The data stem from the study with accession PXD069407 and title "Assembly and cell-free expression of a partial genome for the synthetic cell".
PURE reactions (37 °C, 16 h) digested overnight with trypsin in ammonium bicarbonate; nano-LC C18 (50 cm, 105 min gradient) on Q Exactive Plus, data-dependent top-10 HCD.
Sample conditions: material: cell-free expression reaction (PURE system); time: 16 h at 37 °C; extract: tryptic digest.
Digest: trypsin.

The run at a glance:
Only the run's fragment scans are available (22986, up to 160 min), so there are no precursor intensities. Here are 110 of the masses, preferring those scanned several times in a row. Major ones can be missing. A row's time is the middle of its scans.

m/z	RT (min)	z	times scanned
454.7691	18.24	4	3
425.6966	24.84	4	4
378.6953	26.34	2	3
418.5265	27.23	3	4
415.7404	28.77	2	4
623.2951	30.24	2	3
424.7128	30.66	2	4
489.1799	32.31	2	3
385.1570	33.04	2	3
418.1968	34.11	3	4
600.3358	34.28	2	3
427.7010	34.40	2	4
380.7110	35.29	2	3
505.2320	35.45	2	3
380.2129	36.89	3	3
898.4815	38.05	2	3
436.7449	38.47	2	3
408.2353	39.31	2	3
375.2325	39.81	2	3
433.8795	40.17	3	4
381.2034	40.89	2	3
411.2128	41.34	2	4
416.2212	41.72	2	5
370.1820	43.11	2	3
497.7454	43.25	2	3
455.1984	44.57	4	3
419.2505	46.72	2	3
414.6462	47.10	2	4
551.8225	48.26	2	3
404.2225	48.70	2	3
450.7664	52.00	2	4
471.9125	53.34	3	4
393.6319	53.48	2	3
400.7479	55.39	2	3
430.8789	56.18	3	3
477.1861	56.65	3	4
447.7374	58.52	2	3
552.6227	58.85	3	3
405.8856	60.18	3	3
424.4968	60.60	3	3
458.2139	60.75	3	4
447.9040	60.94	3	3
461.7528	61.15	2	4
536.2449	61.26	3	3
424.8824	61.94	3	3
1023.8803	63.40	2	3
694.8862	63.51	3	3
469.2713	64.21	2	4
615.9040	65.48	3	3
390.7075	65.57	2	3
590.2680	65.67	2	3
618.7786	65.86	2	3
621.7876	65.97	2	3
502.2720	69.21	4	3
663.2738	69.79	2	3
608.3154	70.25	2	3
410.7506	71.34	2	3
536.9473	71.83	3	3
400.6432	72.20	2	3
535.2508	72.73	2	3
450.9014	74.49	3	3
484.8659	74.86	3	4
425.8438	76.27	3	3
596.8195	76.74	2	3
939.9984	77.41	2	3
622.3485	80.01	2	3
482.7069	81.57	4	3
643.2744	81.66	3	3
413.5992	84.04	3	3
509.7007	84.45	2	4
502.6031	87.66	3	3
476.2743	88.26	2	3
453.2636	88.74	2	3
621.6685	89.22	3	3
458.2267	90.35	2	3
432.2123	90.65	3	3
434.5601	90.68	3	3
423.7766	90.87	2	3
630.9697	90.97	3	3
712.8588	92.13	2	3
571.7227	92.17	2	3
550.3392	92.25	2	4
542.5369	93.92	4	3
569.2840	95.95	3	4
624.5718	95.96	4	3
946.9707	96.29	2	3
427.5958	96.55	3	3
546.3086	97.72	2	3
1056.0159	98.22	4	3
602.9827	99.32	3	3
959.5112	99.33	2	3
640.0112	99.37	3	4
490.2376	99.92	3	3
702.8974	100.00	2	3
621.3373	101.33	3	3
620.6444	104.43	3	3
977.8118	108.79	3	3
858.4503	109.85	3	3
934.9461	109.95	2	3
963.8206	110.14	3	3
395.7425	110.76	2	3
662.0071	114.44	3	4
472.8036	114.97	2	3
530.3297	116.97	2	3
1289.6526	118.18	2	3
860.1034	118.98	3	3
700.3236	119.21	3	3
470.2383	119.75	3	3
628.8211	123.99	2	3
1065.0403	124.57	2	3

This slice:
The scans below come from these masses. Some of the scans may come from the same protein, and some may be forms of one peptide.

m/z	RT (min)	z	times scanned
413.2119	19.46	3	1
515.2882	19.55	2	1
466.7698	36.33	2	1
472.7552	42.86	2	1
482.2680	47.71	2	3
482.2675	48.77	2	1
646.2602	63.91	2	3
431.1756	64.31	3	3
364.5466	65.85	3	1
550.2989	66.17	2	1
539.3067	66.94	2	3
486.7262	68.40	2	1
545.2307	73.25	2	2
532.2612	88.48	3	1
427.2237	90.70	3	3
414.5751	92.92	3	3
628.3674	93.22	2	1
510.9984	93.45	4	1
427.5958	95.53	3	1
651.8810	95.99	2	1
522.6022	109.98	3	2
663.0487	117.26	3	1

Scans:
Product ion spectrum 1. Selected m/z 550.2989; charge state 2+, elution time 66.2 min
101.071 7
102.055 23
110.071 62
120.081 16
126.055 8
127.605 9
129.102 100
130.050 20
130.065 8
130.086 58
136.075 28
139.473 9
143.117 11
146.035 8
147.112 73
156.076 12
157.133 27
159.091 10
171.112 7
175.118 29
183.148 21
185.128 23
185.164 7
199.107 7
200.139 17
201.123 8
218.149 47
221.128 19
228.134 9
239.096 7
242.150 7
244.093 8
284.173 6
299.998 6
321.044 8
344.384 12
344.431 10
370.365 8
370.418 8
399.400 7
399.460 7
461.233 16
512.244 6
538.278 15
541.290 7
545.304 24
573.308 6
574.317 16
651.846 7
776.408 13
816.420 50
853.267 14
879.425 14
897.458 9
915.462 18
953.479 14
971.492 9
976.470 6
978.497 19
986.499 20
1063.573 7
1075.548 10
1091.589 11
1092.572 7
Candidate peptides:
#1 IAGINIPDHK plus a sodium ion in place of a proton (+21.982 Da), site not determined | 0.90
Annotated peaks: 129.102 -> y1-H2O, 147.112 -> y1, 110.071 -> immonium H, 130.086 -> y1-NH3, 816.420 -> b8, 157.133 -> a2, 185.128 -> b2, 986.499 -> y9, 915.462 -> y8, 953.479 -> b9, 897.458 -> y8-H2O, 541.290 -> precursor-H2O 2+, 242.150 -> b3, 284.173 -> y2

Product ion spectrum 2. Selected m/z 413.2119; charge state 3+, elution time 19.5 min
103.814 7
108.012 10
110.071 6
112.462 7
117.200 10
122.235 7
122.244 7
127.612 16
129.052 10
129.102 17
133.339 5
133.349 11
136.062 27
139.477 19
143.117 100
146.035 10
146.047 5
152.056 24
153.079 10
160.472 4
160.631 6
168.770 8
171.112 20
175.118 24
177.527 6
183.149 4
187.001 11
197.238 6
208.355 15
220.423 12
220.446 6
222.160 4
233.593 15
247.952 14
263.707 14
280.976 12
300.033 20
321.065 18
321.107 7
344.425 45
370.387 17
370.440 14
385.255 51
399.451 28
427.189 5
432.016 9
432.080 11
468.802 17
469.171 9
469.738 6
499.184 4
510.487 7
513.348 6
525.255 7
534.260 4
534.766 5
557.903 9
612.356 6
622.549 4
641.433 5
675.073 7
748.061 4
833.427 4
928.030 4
Candidate peptides:
#1 AVESGDKKPLR and a calcium ion in place of two protons (+37.947 Da), position not fixed by the fragments | 0.90
Annotated peaks: 143.117 -> a2, 385.255 -> y3, 175.118 -> y1, 171.112 -> b2, 525.255 -> y9-H2O 2+, 469.738 -> y8 2+, 513.348 -> y4, 534.766 -> y9 2+ isotope, 427.189 -> b8 2+, 534.260 -> y9 2+, 833.427 -> y7-H2O

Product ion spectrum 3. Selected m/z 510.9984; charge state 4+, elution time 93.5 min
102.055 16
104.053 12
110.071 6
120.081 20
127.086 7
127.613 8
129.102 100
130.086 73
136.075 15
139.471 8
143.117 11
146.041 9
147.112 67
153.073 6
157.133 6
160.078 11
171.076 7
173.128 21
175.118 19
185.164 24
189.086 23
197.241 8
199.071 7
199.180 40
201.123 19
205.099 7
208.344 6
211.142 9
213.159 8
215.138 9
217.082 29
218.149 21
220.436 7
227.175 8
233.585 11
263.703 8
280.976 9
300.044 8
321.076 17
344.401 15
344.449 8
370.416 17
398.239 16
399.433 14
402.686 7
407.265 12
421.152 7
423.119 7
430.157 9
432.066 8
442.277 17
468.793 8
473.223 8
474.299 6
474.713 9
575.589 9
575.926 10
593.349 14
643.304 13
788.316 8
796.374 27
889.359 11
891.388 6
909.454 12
Candidate peptides:
#1 ISELSEGQIDTLRDEVAK plus a calcium ion in place of two protons (+37.947 Da), site not determined | 0.40
Annotated peaks: 129.102 -> y1-H2O, 130.086 -> y1-NH3, 147.112 -> y1, 218.149 -> y2, 173.128 -> a2, 201.123 -> b2, 102.055 -> immonium E, 643.304 -> y17 3+

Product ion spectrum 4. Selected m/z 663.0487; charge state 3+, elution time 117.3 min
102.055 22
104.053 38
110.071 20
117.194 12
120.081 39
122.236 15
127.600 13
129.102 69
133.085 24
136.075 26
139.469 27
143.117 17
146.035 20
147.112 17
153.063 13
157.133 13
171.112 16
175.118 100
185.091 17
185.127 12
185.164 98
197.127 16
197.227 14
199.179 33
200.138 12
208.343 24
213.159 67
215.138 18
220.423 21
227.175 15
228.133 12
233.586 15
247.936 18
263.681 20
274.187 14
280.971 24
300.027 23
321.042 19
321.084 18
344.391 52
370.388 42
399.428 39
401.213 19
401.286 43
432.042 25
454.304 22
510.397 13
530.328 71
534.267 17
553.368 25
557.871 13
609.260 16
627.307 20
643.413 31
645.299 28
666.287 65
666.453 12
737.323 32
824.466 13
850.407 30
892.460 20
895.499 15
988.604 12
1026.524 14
Candidate peptides:
#1 LVLGAVILGSTLLAGCSSNAK | 0.90
Annotated peaks: 185.164 -> a2, 129.102 -> y1-H2O, 213.159 -> b2, 666.287 -> y7, 737.323 -> y8, 850.407 -> y9, 553.368 -> b6, 454.304 -> b5, 401.213 -> y4-H2O, 147.112 -> y1, 609.260 -> y6, 228.133 -> GAV internal, 200.138 -> y2-H2O, 666.453 -> b7

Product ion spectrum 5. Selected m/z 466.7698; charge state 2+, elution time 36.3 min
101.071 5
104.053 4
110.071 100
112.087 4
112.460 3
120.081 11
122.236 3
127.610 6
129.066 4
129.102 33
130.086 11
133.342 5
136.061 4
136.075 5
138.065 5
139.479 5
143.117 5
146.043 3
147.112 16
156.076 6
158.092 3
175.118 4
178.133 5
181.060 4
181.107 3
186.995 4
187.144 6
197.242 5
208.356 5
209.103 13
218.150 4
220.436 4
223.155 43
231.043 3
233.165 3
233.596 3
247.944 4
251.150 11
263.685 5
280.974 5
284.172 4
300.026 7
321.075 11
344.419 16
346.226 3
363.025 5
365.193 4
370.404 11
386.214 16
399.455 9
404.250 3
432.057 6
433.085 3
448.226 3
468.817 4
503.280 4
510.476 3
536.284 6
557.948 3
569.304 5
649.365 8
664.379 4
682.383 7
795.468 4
Candidate peptides:
#1 HILGLDHK | 0.99
Annotated peaks: 110.071 -> immonium H, 223.155 -> a2, 129.102 -> y1-H2O, 147.112 -> y1, 251.150 -> b2, 130.086 -> y1-NH3, 649.365 -> b6, 682.383 -> y6, 569.304 -> y5, 795.468 -> y7, 284.172 -> y2, 664.379 -> y6-H2O, 346.226 -> b3-H2O

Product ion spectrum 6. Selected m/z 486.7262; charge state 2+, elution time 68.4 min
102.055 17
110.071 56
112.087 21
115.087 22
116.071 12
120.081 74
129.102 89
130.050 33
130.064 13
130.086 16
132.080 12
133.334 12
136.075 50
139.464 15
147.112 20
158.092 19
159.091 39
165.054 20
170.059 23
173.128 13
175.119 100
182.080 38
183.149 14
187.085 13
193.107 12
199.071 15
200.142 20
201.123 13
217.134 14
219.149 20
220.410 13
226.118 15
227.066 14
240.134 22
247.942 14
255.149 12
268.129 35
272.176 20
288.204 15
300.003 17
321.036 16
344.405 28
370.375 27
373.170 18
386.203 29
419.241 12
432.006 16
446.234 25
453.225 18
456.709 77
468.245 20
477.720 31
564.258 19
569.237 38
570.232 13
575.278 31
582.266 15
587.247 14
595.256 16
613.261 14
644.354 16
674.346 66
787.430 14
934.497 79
Candidate peptides: unidentified

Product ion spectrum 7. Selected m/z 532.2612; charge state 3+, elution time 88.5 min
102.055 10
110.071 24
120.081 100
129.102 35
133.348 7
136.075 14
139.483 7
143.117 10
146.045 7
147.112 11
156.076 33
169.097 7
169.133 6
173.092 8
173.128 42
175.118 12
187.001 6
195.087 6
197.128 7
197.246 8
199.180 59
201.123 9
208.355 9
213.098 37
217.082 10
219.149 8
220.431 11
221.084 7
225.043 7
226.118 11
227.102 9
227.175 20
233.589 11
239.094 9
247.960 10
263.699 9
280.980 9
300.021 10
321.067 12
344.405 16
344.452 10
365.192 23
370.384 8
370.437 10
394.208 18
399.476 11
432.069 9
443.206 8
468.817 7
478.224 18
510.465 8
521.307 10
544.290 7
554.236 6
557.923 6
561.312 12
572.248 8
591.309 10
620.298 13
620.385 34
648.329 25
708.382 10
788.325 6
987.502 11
Candidate peptides:
#1 QHVPVFVTDEMVGH | 0.99
Annotated peaks: 120.081 -> immonium F, 213.098 -> y2, 156.076 -> y1, 110.071 -> immonium H, 365.192 -> b3, 561.312 -> b5, 102.055 -> immonium E, 708.382 -> b6, 572.248 -> y5, 443.206 -> y4, 544.290 -> b5-NH3, 788.325 -> y7, 195.087 -> y2-H2O, 554.236 -> y5-H2O

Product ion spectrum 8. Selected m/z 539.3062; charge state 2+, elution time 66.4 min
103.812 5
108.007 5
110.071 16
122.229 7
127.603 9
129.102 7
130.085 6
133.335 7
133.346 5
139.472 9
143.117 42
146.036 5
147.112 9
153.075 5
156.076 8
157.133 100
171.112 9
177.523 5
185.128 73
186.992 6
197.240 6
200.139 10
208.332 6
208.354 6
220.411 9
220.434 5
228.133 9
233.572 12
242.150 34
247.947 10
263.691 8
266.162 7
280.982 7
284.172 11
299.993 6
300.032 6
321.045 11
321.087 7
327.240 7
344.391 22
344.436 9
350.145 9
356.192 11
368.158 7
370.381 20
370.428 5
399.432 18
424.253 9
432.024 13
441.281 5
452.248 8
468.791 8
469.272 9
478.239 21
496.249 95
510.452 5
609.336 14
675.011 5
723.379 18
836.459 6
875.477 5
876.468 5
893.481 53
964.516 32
Compared with scan 1, this peptide measures about 21.99 Da lighter. Shared peaks include scan 1's b2, b3, y1 and y2. Moved by the same mass: scan 1's y8 to 893.481, y9 to 964.516.
Candidate peptides:
#1 IAGINIPDHK | 0.99
Annotated peaks: 157.133 -> a2, 496.249 -> y4, 185.128 -> b2, 893.481 -> y8, 143.117 -> GI-CO internal, 242.150 -> b3, 964.516 -> y9, 478.239 -> y4-H2O, 723.379 -> y6, 110.071 -> immonium H, 609.336 -> y5, 284.172 -> y2, 356.192 -> AGIN internal, 200.139 -> IN-CO internal, 469.272 -> b5, 147.112 -> y1, 171.112 -> GI internal, 228.133 -> IN internal, 350.145 -> PDH internal, 452.248 -> b5-NH3, 129.102 -> y1-H2O, 266.162 -> y2-H2O, 130.085 -> y1-NH3, 836.459 -> y7, 875.477 -> y8-H2O, 441.281 -> a5

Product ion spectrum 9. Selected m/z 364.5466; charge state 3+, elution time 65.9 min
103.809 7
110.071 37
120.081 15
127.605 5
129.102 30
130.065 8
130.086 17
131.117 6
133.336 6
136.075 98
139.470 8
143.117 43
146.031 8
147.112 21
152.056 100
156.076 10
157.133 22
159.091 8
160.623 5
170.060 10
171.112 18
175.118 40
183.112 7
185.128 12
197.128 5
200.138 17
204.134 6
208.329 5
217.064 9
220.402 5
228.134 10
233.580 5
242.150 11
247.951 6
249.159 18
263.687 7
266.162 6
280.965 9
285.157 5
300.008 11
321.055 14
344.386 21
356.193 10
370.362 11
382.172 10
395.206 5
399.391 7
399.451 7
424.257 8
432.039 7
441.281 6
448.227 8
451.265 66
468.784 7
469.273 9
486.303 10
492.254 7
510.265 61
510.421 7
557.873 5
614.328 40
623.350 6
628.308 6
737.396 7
Candidate peptides: none found

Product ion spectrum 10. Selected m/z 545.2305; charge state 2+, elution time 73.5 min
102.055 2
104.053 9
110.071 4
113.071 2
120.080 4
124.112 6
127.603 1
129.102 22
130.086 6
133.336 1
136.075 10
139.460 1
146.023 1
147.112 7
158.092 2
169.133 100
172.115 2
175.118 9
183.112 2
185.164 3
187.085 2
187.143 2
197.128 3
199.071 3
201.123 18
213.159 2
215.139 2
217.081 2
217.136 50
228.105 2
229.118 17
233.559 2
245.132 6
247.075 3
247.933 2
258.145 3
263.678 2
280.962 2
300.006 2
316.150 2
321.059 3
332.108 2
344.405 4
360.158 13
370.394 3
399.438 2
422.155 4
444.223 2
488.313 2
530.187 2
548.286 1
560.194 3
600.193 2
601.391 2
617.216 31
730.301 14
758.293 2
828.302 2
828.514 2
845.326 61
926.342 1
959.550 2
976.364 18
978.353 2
Candidate peptides:
#1 LMDLGC(cys)YR | 0.90
Annotated peaks: 845.326 -> y6, 217.136 -> a2, 617.216 -> y4, 976.364 -> y7, 201.123 -> DL-CO internal, 229.118 -> DL internal, 730.301 -> y5, 360.158 -> b3, 136.075 -> immonium Y, 175.118 -> y1, 104.053 -> immonium M, 245.132 -> b2, 247.075 -> MD internal, 560.194 -> y3, 828.302 -> y6-NH3, 600.193 -> y4-NH3, 158.092 -> y1-NH3

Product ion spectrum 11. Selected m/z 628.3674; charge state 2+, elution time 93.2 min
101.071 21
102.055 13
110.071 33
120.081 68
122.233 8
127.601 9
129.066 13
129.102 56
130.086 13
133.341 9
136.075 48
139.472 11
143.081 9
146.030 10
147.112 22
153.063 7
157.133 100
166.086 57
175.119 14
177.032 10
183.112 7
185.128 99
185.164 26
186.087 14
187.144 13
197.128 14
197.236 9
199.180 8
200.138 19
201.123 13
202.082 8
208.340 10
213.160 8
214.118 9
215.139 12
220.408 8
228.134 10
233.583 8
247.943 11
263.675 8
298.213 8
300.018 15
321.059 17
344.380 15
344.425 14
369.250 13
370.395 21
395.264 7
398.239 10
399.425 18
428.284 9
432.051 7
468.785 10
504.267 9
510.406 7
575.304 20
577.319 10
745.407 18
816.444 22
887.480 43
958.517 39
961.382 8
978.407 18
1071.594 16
Candidate peptides: no reliable match

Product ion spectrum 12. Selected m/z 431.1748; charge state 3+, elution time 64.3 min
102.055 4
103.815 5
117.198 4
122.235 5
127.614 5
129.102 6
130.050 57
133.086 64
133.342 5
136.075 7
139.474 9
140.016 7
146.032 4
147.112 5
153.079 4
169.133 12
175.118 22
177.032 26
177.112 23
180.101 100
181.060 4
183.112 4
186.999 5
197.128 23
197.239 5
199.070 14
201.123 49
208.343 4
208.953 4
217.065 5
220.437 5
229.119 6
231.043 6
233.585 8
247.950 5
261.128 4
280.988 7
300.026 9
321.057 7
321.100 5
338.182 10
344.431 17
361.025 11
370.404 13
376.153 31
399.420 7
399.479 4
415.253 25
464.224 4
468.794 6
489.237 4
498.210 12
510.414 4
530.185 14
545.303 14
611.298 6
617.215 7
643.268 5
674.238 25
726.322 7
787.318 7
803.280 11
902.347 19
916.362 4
Candidate peptides:
#1 LM(ox)DLGC(gsh)YR | 0.40
Annotated peaks: 376.153 -> b3, 197.128 -> b2-CH4SO, 175.118 -> y1, 803.280 -> y4, 338.182 -> y2, 136.075 -> immonium Y, 489.237 -> b4, 916.362 -> y5, 261.128 -> b2

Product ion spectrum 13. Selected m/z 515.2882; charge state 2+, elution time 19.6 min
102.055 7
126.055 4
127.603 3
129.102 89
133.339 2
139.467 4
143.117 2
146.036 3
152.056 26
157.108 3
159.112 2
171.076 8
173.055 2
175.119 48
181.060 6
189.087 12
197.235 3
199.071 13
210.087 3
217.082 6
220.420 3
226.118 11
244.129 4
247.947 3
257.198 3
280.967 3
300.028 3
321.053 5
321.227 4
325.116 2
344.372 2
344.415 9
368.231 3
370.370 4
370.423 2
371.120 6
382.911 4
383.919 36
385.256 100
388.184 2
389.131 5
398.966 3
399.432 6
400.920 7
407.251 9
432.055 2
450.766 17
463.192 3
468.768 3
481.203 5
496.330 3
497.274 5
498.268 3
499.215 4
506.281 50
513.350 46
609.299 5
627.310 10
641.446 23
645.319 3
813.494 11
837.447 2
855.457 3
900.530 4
Against scan 2, the neutral mass is about 208.05 Da lighter. Recurring here: that scan's y1, y3 and y4.
Candidate peptides:
#1 ESGDKKPLR | 0.99
Annotated peaks: 385.256 -> y3, 506.281 -> precursor-H2O 2+, 175.119 -> y1, 513.350 -> y4, 641.446 -> y5, 450.766 -> y8 2+, 199.071 -> b2-H2O, 189.087 -> a2, 813.494 -> y7, 627.310 -> b6-H2O, 407.251 -> y7 2+, 102.055 -> a1, 371.120 -> b4-H2O, 217.082 -> b2, 389.131 -> b4, 244.129 -> DK internal, 900.530 -> y8, 321.227 -> y5 2+, 499.215 -> b5-H2O, 645.319 -> b6, 157.108 -> y1-H2O, 855.457 -> b8, 368.231 -> y3-NH3, 257.198 -> KK internal, 388.184 -> SGDK internal, 837.447 -> b8-H2O, 173.055 -> GD internal

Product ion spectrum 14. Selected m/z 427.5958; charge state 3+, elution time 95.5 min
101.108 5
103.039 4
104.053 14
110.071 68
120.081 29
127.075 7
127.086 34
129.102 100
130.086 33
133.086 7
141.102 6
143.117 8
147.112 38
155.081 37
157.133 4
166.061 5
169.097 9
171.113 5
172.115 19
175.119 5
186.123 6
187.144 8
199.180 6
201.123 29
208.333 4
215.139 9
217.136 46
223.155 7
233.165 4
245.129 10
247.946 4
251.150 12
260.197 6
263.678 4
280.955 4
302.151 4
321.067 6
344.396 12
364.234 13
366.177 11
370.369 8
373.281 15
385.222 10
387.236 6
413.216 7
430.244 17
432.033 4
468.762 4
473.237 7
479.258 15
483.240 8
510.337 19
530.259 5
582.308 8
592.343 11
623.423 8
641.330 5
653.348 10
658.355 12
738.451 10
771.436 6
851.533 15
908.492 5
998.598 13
Candidate peptides:
#1 KGPFIDLHLLK | 0.99
Annotated peaks: 129.102 -> y1-H2O, 110.071 -> immonium H, 147.112 -> y1, 130.086 -> y1-NH3, 120.081 -> immonium F, 510.337 -> y4, 430.244 -> b4, 479.258 -> IDLH internal, 373.281 -> y3, 851.533 -> y7, 364.234 -> LHL internal, 998.598 -> y8, 658.355 -> b6, 366.177 -> DLH internal, 738.451 -> y6, 169.097 -> b2-NH3, 623.423 -> y5, 187.144 -> y3 2+, 133.086 -> b3-H2O 2+, 413.216 -> b4-NH3, 473.237 -> PFID internal, 186.123 -> b2, 260.197 -> y2, 771.436 -> b7, 641.330 -> b6-NH3, 908.492 -> b8, 101.108 -> a1, 302.151 -> GPF internal

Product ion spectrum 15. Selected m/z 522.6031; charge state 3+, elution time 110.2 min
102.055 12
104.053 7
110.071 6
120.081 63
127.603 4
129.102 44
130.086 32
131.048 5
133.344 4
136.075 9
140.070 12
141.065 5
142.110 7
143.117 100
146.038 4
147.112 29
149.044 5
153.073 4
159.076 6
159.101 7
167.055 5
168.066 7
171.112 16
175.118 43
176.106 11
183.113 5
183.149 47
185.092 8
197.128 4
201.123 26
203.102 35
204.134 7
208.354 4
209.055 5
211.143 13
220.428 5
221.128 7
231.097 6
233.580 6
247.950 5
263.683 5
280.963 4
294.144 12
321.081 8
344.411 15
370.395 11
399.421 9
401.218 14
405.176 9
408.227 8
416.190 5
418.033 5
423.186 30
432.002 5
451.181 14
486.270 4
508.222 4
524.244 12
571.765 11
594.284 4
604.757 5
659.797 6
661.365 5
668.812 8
Candidate peptides: no peptide assigned

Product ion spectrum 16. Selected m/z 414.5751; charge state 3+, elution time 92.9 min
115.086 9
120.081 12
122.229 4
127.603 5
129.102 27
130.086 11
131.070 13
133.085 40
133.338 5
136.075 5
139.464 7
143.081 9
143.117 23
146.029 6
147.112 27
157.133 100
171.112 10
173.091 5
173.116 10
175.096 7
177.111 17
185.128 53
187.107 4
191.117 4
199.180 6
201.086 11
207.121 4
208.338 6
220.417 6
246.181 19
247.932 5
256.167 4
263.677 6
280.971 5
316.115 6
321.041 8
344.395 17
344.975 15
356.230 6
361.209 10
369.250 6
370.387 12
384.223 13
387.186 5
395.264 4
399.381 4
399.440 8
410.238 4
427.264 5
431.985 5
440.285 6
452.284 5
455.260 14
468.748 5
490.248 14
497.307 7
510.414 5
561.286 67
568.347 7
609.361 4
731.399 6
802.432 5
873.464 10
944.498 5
Candidate peptides:
#1 AILAAAGIAEDVK | 0.99
Annotated peaks: 157.133 -> a2, 561.286 -> y5, 185.128 -> b2, 129.102 -> y1-H2O, 147.112 -> y1, 143.117 -> GI-CO internal, 246.181 -> y2, 490.248 -> y4, 130.086 -> y1-NH3, 201.086 -> AE internal, 171.112 -> GI internal, 361.209 -> y3, 873.464 -> y9, 115.086 -> AA-CO internal, 143.081 -> AA internal, 568.347 -> b7, 440.285 -> b5, 731.399 -> y7, 316.115 -> AED internal, 369.250 -> b4, 173.091 -> AE-CO internal, 802.432 -> y8, 944.498 -> y10, 256.167 -> LAA internal

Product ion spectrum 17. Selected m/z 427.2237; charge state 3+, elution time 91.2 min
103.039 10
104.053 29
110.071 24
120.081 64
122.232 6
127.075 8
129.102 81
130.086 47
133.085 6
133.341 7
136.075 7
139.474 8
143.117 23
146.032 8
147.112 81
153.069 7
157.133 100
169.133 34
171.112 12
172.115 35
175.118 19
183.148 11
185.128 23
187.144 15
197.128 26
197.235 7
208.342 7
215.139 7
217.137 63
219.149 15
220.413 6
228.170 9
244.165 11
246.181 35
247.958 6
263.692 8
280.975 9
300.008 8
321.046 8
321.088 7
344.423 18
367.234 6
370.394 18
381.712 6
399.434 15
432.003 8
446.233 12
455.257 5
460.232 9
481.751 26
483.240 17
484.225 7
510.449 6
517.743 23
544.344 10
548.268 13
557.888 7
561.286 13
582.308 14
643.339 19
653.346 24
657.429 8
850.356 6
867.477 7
Candidate peptides:
#1 AILAAAGIAEDVK with a calcium ion in place of two protons (+37.947 Da) (unlocalised) | 0.30
Annotated peaks: 157.133 -> a2, 147.112 -> y1, 129.102 -> y1-H2O, 130.086 -> y1-NH3, 246.181 -> y2, 185.128 -> b2, 548.268 -> y11 2+, 228.170 -> y2-H2O

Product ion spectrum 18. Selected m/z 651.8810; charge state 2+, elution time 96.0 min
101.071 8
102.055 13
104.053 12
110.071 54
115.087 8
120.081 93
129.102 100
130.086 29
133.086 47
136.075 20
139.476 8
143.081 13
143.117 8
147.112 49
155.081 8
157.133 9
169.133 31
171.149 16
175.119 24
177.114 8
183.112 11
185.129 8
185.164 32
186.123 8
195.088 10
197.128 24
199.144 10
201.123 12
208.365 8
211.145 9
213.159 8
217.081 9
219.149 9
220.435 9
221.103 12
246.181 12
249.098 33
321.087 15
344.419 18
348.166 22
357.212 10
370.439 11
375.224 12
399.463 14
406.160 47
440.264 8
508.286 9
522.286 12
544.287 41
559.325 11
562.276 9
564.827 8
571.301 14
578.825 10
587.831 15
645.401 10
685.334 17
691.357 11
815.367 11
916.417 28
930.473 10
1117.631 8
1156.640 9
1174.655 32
Relative to scan 14, the neutral mass is about 21.98 Da heavier. Recurring here: that scan's b2 and y1. Shifted by that mass: that scan's b8 to 930.473.
Candidate peptides:
#1 KGPFIDLHLLK plus a sodium ion in place of a proton (+21.982 Da), site not determined | 0.90
Annotated peaks: 129.102 -> y1-H2O, 120.081 -> immonium F, 110.071 -> immonium H, 147.112 -> y1, 1174.655 -> y10, 130.086 -> y1-NH3, 587.831 -> y10 2+, 522.286 -> b9 2+, 559.325 -> y9 2+, 930.473 -> b8, 578.825 -> b10 2+, 1156.640 -> b10, 186.123 -> b2, 1117.631 -> y9

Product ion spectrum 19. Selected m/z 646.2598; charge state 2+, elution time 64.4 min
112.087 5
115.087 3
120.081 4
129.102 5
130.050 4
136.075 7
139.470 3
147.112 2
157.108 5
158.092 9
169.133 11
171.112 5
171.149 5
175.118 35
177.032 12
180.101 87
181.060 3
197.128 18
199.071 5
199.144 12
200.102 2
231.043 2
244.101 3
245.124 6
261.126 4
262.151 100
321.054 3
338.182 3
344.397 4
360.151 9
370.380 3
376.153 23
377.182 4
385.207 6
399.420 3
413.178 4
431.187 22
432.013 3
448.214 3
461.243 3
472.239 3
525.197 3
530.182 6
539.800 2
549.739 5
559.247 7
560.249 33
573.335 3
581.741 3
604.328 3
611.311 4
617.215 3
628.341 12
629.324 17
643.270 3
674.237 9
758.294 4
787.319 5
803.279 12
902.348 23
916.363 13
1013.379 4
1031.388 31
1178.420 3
Candidate peptides:
#1 LM(ox)DLGC(gsh)YR | 0.85
Annotated peaks: 175.118 -> y1, 1031.388 -> y6, 376.153 -> b3, 197.128 -> b2-CH4SO, 916.363 -> y5, 803.279 -> y4, 158.092 -> y1-NH3, 136.075 -> immonium Y, 112.087 -> immonium R-NH3, 157.108 -> y1-H2O, 261.126 -> b2, 1013.379 -> y6-H2O, 338.182 -> y2, 1178.420 -> y7

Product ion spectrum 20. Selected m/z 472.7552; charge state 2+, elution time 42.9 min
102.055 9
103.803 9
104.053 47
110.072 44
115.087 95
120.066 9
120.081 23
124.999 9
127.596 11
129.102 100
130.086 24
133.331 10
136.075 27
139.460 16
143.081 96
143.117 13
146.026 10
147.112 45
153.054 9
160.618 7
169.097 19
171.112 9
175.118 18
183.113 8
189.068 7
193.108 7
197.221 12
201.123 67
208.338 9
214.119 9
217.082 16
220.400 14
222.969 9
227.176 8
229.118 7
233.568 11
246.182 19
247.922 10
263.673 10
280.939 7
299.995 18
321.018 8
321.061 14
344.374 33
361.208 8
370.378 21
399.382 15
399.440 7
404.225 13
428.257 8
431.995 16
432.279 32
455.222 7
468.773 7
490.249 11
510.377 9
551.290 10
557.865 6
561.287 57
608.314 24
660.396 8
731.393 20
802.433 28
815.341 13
Against scan 16, this peptide measures about 297.21 Da lighter. The peaks in common include scan 16's y1, y2, y3, y4, y5, y7 and y8. Shifted by that mass: scan 16's b5 to 143.081 (b2 here).
Candidate peptides:
#1 AAAGIAEDVK | 0.99
Annotated peaks: 129.102 -> y1-H2O, 143.081 -> b2, 115.087 -> a2, 561.287 -> y5, 147.112 -> y1, 802.433 -> y8, 130.086 -> y1-NH3, 731.393 -> y7, 246.182 -> y2, 490.249 -> y4, 214.119 -> b3, 102.055 -> immonium E, 361.208 -> y3

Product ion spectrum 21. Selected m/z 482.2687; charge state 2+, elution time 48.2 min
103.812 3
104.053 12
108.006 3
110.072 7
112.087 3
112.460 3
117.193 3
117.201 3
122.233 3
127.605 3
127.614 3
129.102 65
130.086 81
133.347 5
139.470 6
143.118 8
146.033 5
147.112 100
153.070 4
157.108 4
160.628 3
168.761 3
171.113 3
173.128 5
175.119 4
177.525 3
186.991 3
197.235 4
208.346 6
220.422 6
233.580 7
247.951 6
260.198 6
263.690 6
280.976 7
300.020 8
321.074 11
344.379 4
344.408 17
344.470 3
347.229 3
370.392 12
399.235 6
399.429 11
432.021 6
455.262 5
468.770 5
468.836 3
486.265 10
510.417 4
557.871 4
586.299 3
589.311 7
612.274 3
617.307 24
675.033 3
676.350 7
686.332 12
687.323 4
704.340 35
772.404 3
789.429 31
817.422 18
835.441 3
Candidate peptides:
#1 REISMSIK | 0.99
Annotated peaks: 147.112 -> y1, 130.086 -> y1-NH3, 129.102 -> y1-H2O, 704.340 -> b6, 789.429 -> a7, 617.307 -> b5, 817.422 -> b7, 104.053 -> immonium M, 686.332 -> b6-H2O, 486.265 -> b4, 589.311 -> a5, 399.235 -> b3, 260.198 -> y2, 347.229 -> y3, 112.087 -> immonium R-NH3

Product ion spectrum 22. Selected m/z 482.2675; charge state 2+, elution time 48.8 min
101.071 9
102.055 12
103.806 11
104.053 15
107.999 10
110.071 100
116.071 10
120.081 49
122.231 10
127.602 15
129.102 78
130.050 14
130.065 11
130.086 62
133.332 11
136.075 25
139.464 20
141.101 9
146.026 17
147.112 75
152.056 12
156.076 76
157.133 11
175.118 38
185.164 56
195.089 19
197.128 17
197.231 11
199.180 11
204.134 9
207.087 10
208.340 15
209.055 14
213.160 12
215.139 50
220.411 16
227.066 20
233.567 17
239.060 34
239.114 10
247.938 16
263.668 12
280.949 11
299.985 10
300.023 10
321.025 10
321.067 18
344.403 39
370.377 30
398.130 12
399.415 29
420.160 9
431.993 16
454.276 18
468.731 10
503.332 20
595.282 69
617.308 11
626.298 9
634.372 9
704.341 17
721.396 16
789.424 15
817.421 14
Candidate peptides:
#1 EISMSIKR | 0.60
Annotated peaks: 215.139 -> a2, 175.118 -> y1, 503.332 -> y4, 721.396 -> y6, 789.424 -> b7, 104.053 -> immonium M, 102.055 -> a1, 634.372 -> y5

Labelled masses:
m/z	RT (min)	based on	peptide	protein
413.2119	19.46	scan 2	AVESGDKKPLR and a calcium ion in place of two protons (+37.947 Da), position not fixed by the fragments	rpsS
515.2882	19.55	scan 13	ESGDKKPLR	rpsS
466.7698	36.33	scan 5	HILGLDHK	sra
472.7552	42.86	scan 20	AAAGIAEDVK	rpsM
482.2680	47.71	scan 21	REISMSIK	rpsM
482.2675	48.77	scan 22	EISMSIKR (uncertain)	rpsM, if the peptide is right
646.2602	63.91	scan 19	LM(ox)DLGC(gsh)YR	rpsM
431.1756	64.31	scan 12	LM(ox)DLGC(gsh)YR (only a guess)	rpsM, if the peptide is right
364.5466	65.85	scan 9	no label	-
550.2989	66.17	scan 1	IAGINIPDHK with a sodium ion in place of a proton (+21.982 Da); the site is not settled	rpsM
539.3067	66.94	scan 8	IAGINIPDHK	rpsM
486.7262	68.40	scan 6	no label	-
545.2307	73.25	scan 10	LMDLGC(cys)YR	rpsM
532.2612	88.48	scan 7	QHVPVFVTDEMVGH	rpsS
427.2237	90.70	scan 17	AILAAAGIAEDVK, carrying a calcium ion in place of two protons (+37.947 Da) at an undetermined site (only a guess)	rpsM, if the peptide is right
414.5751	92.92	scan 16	AILAAAGIAEDVK	rpsM
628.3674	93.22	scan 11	no label	-
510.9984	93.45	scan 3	ISELSEGQIDTLRDEVAK + a calcium ion in place of two protons (+37.947 Da) (site open) (only a guess)	rpsM, if the peptide is right
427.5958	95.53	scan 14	KGPFIDLHLLK	rpsS
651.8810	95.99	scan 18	KGPFIDLHLLK + a sodium ion in place of a proton (+21.982 Da) (site open)	rpsS
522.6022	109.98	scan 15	no label	-
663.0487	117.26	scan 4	LVLGAVILGSTLLAGCSSNAK	lpp

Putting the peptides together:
- Scans 1, 8, 10, 16, 19, 20 and 21: 5 peptides of Small ribosomal subunit protein uS13 (rpsM, P0A7T1, Escherichia coli). These scans cover residues 4-13, 32-44, 71-78 and 80-87 of its 118 residues. Scans 3, 12, 17 and 22 may belong here too.
- Scans 2, 7, 13, 14 and 18: 4 peptides of Small ribosomal subunit protein uS19 (rpsS, P0A7U5, Escherichia coli). These scans cover residues 7-17, 22-32 and 56-69 of its 92 residues.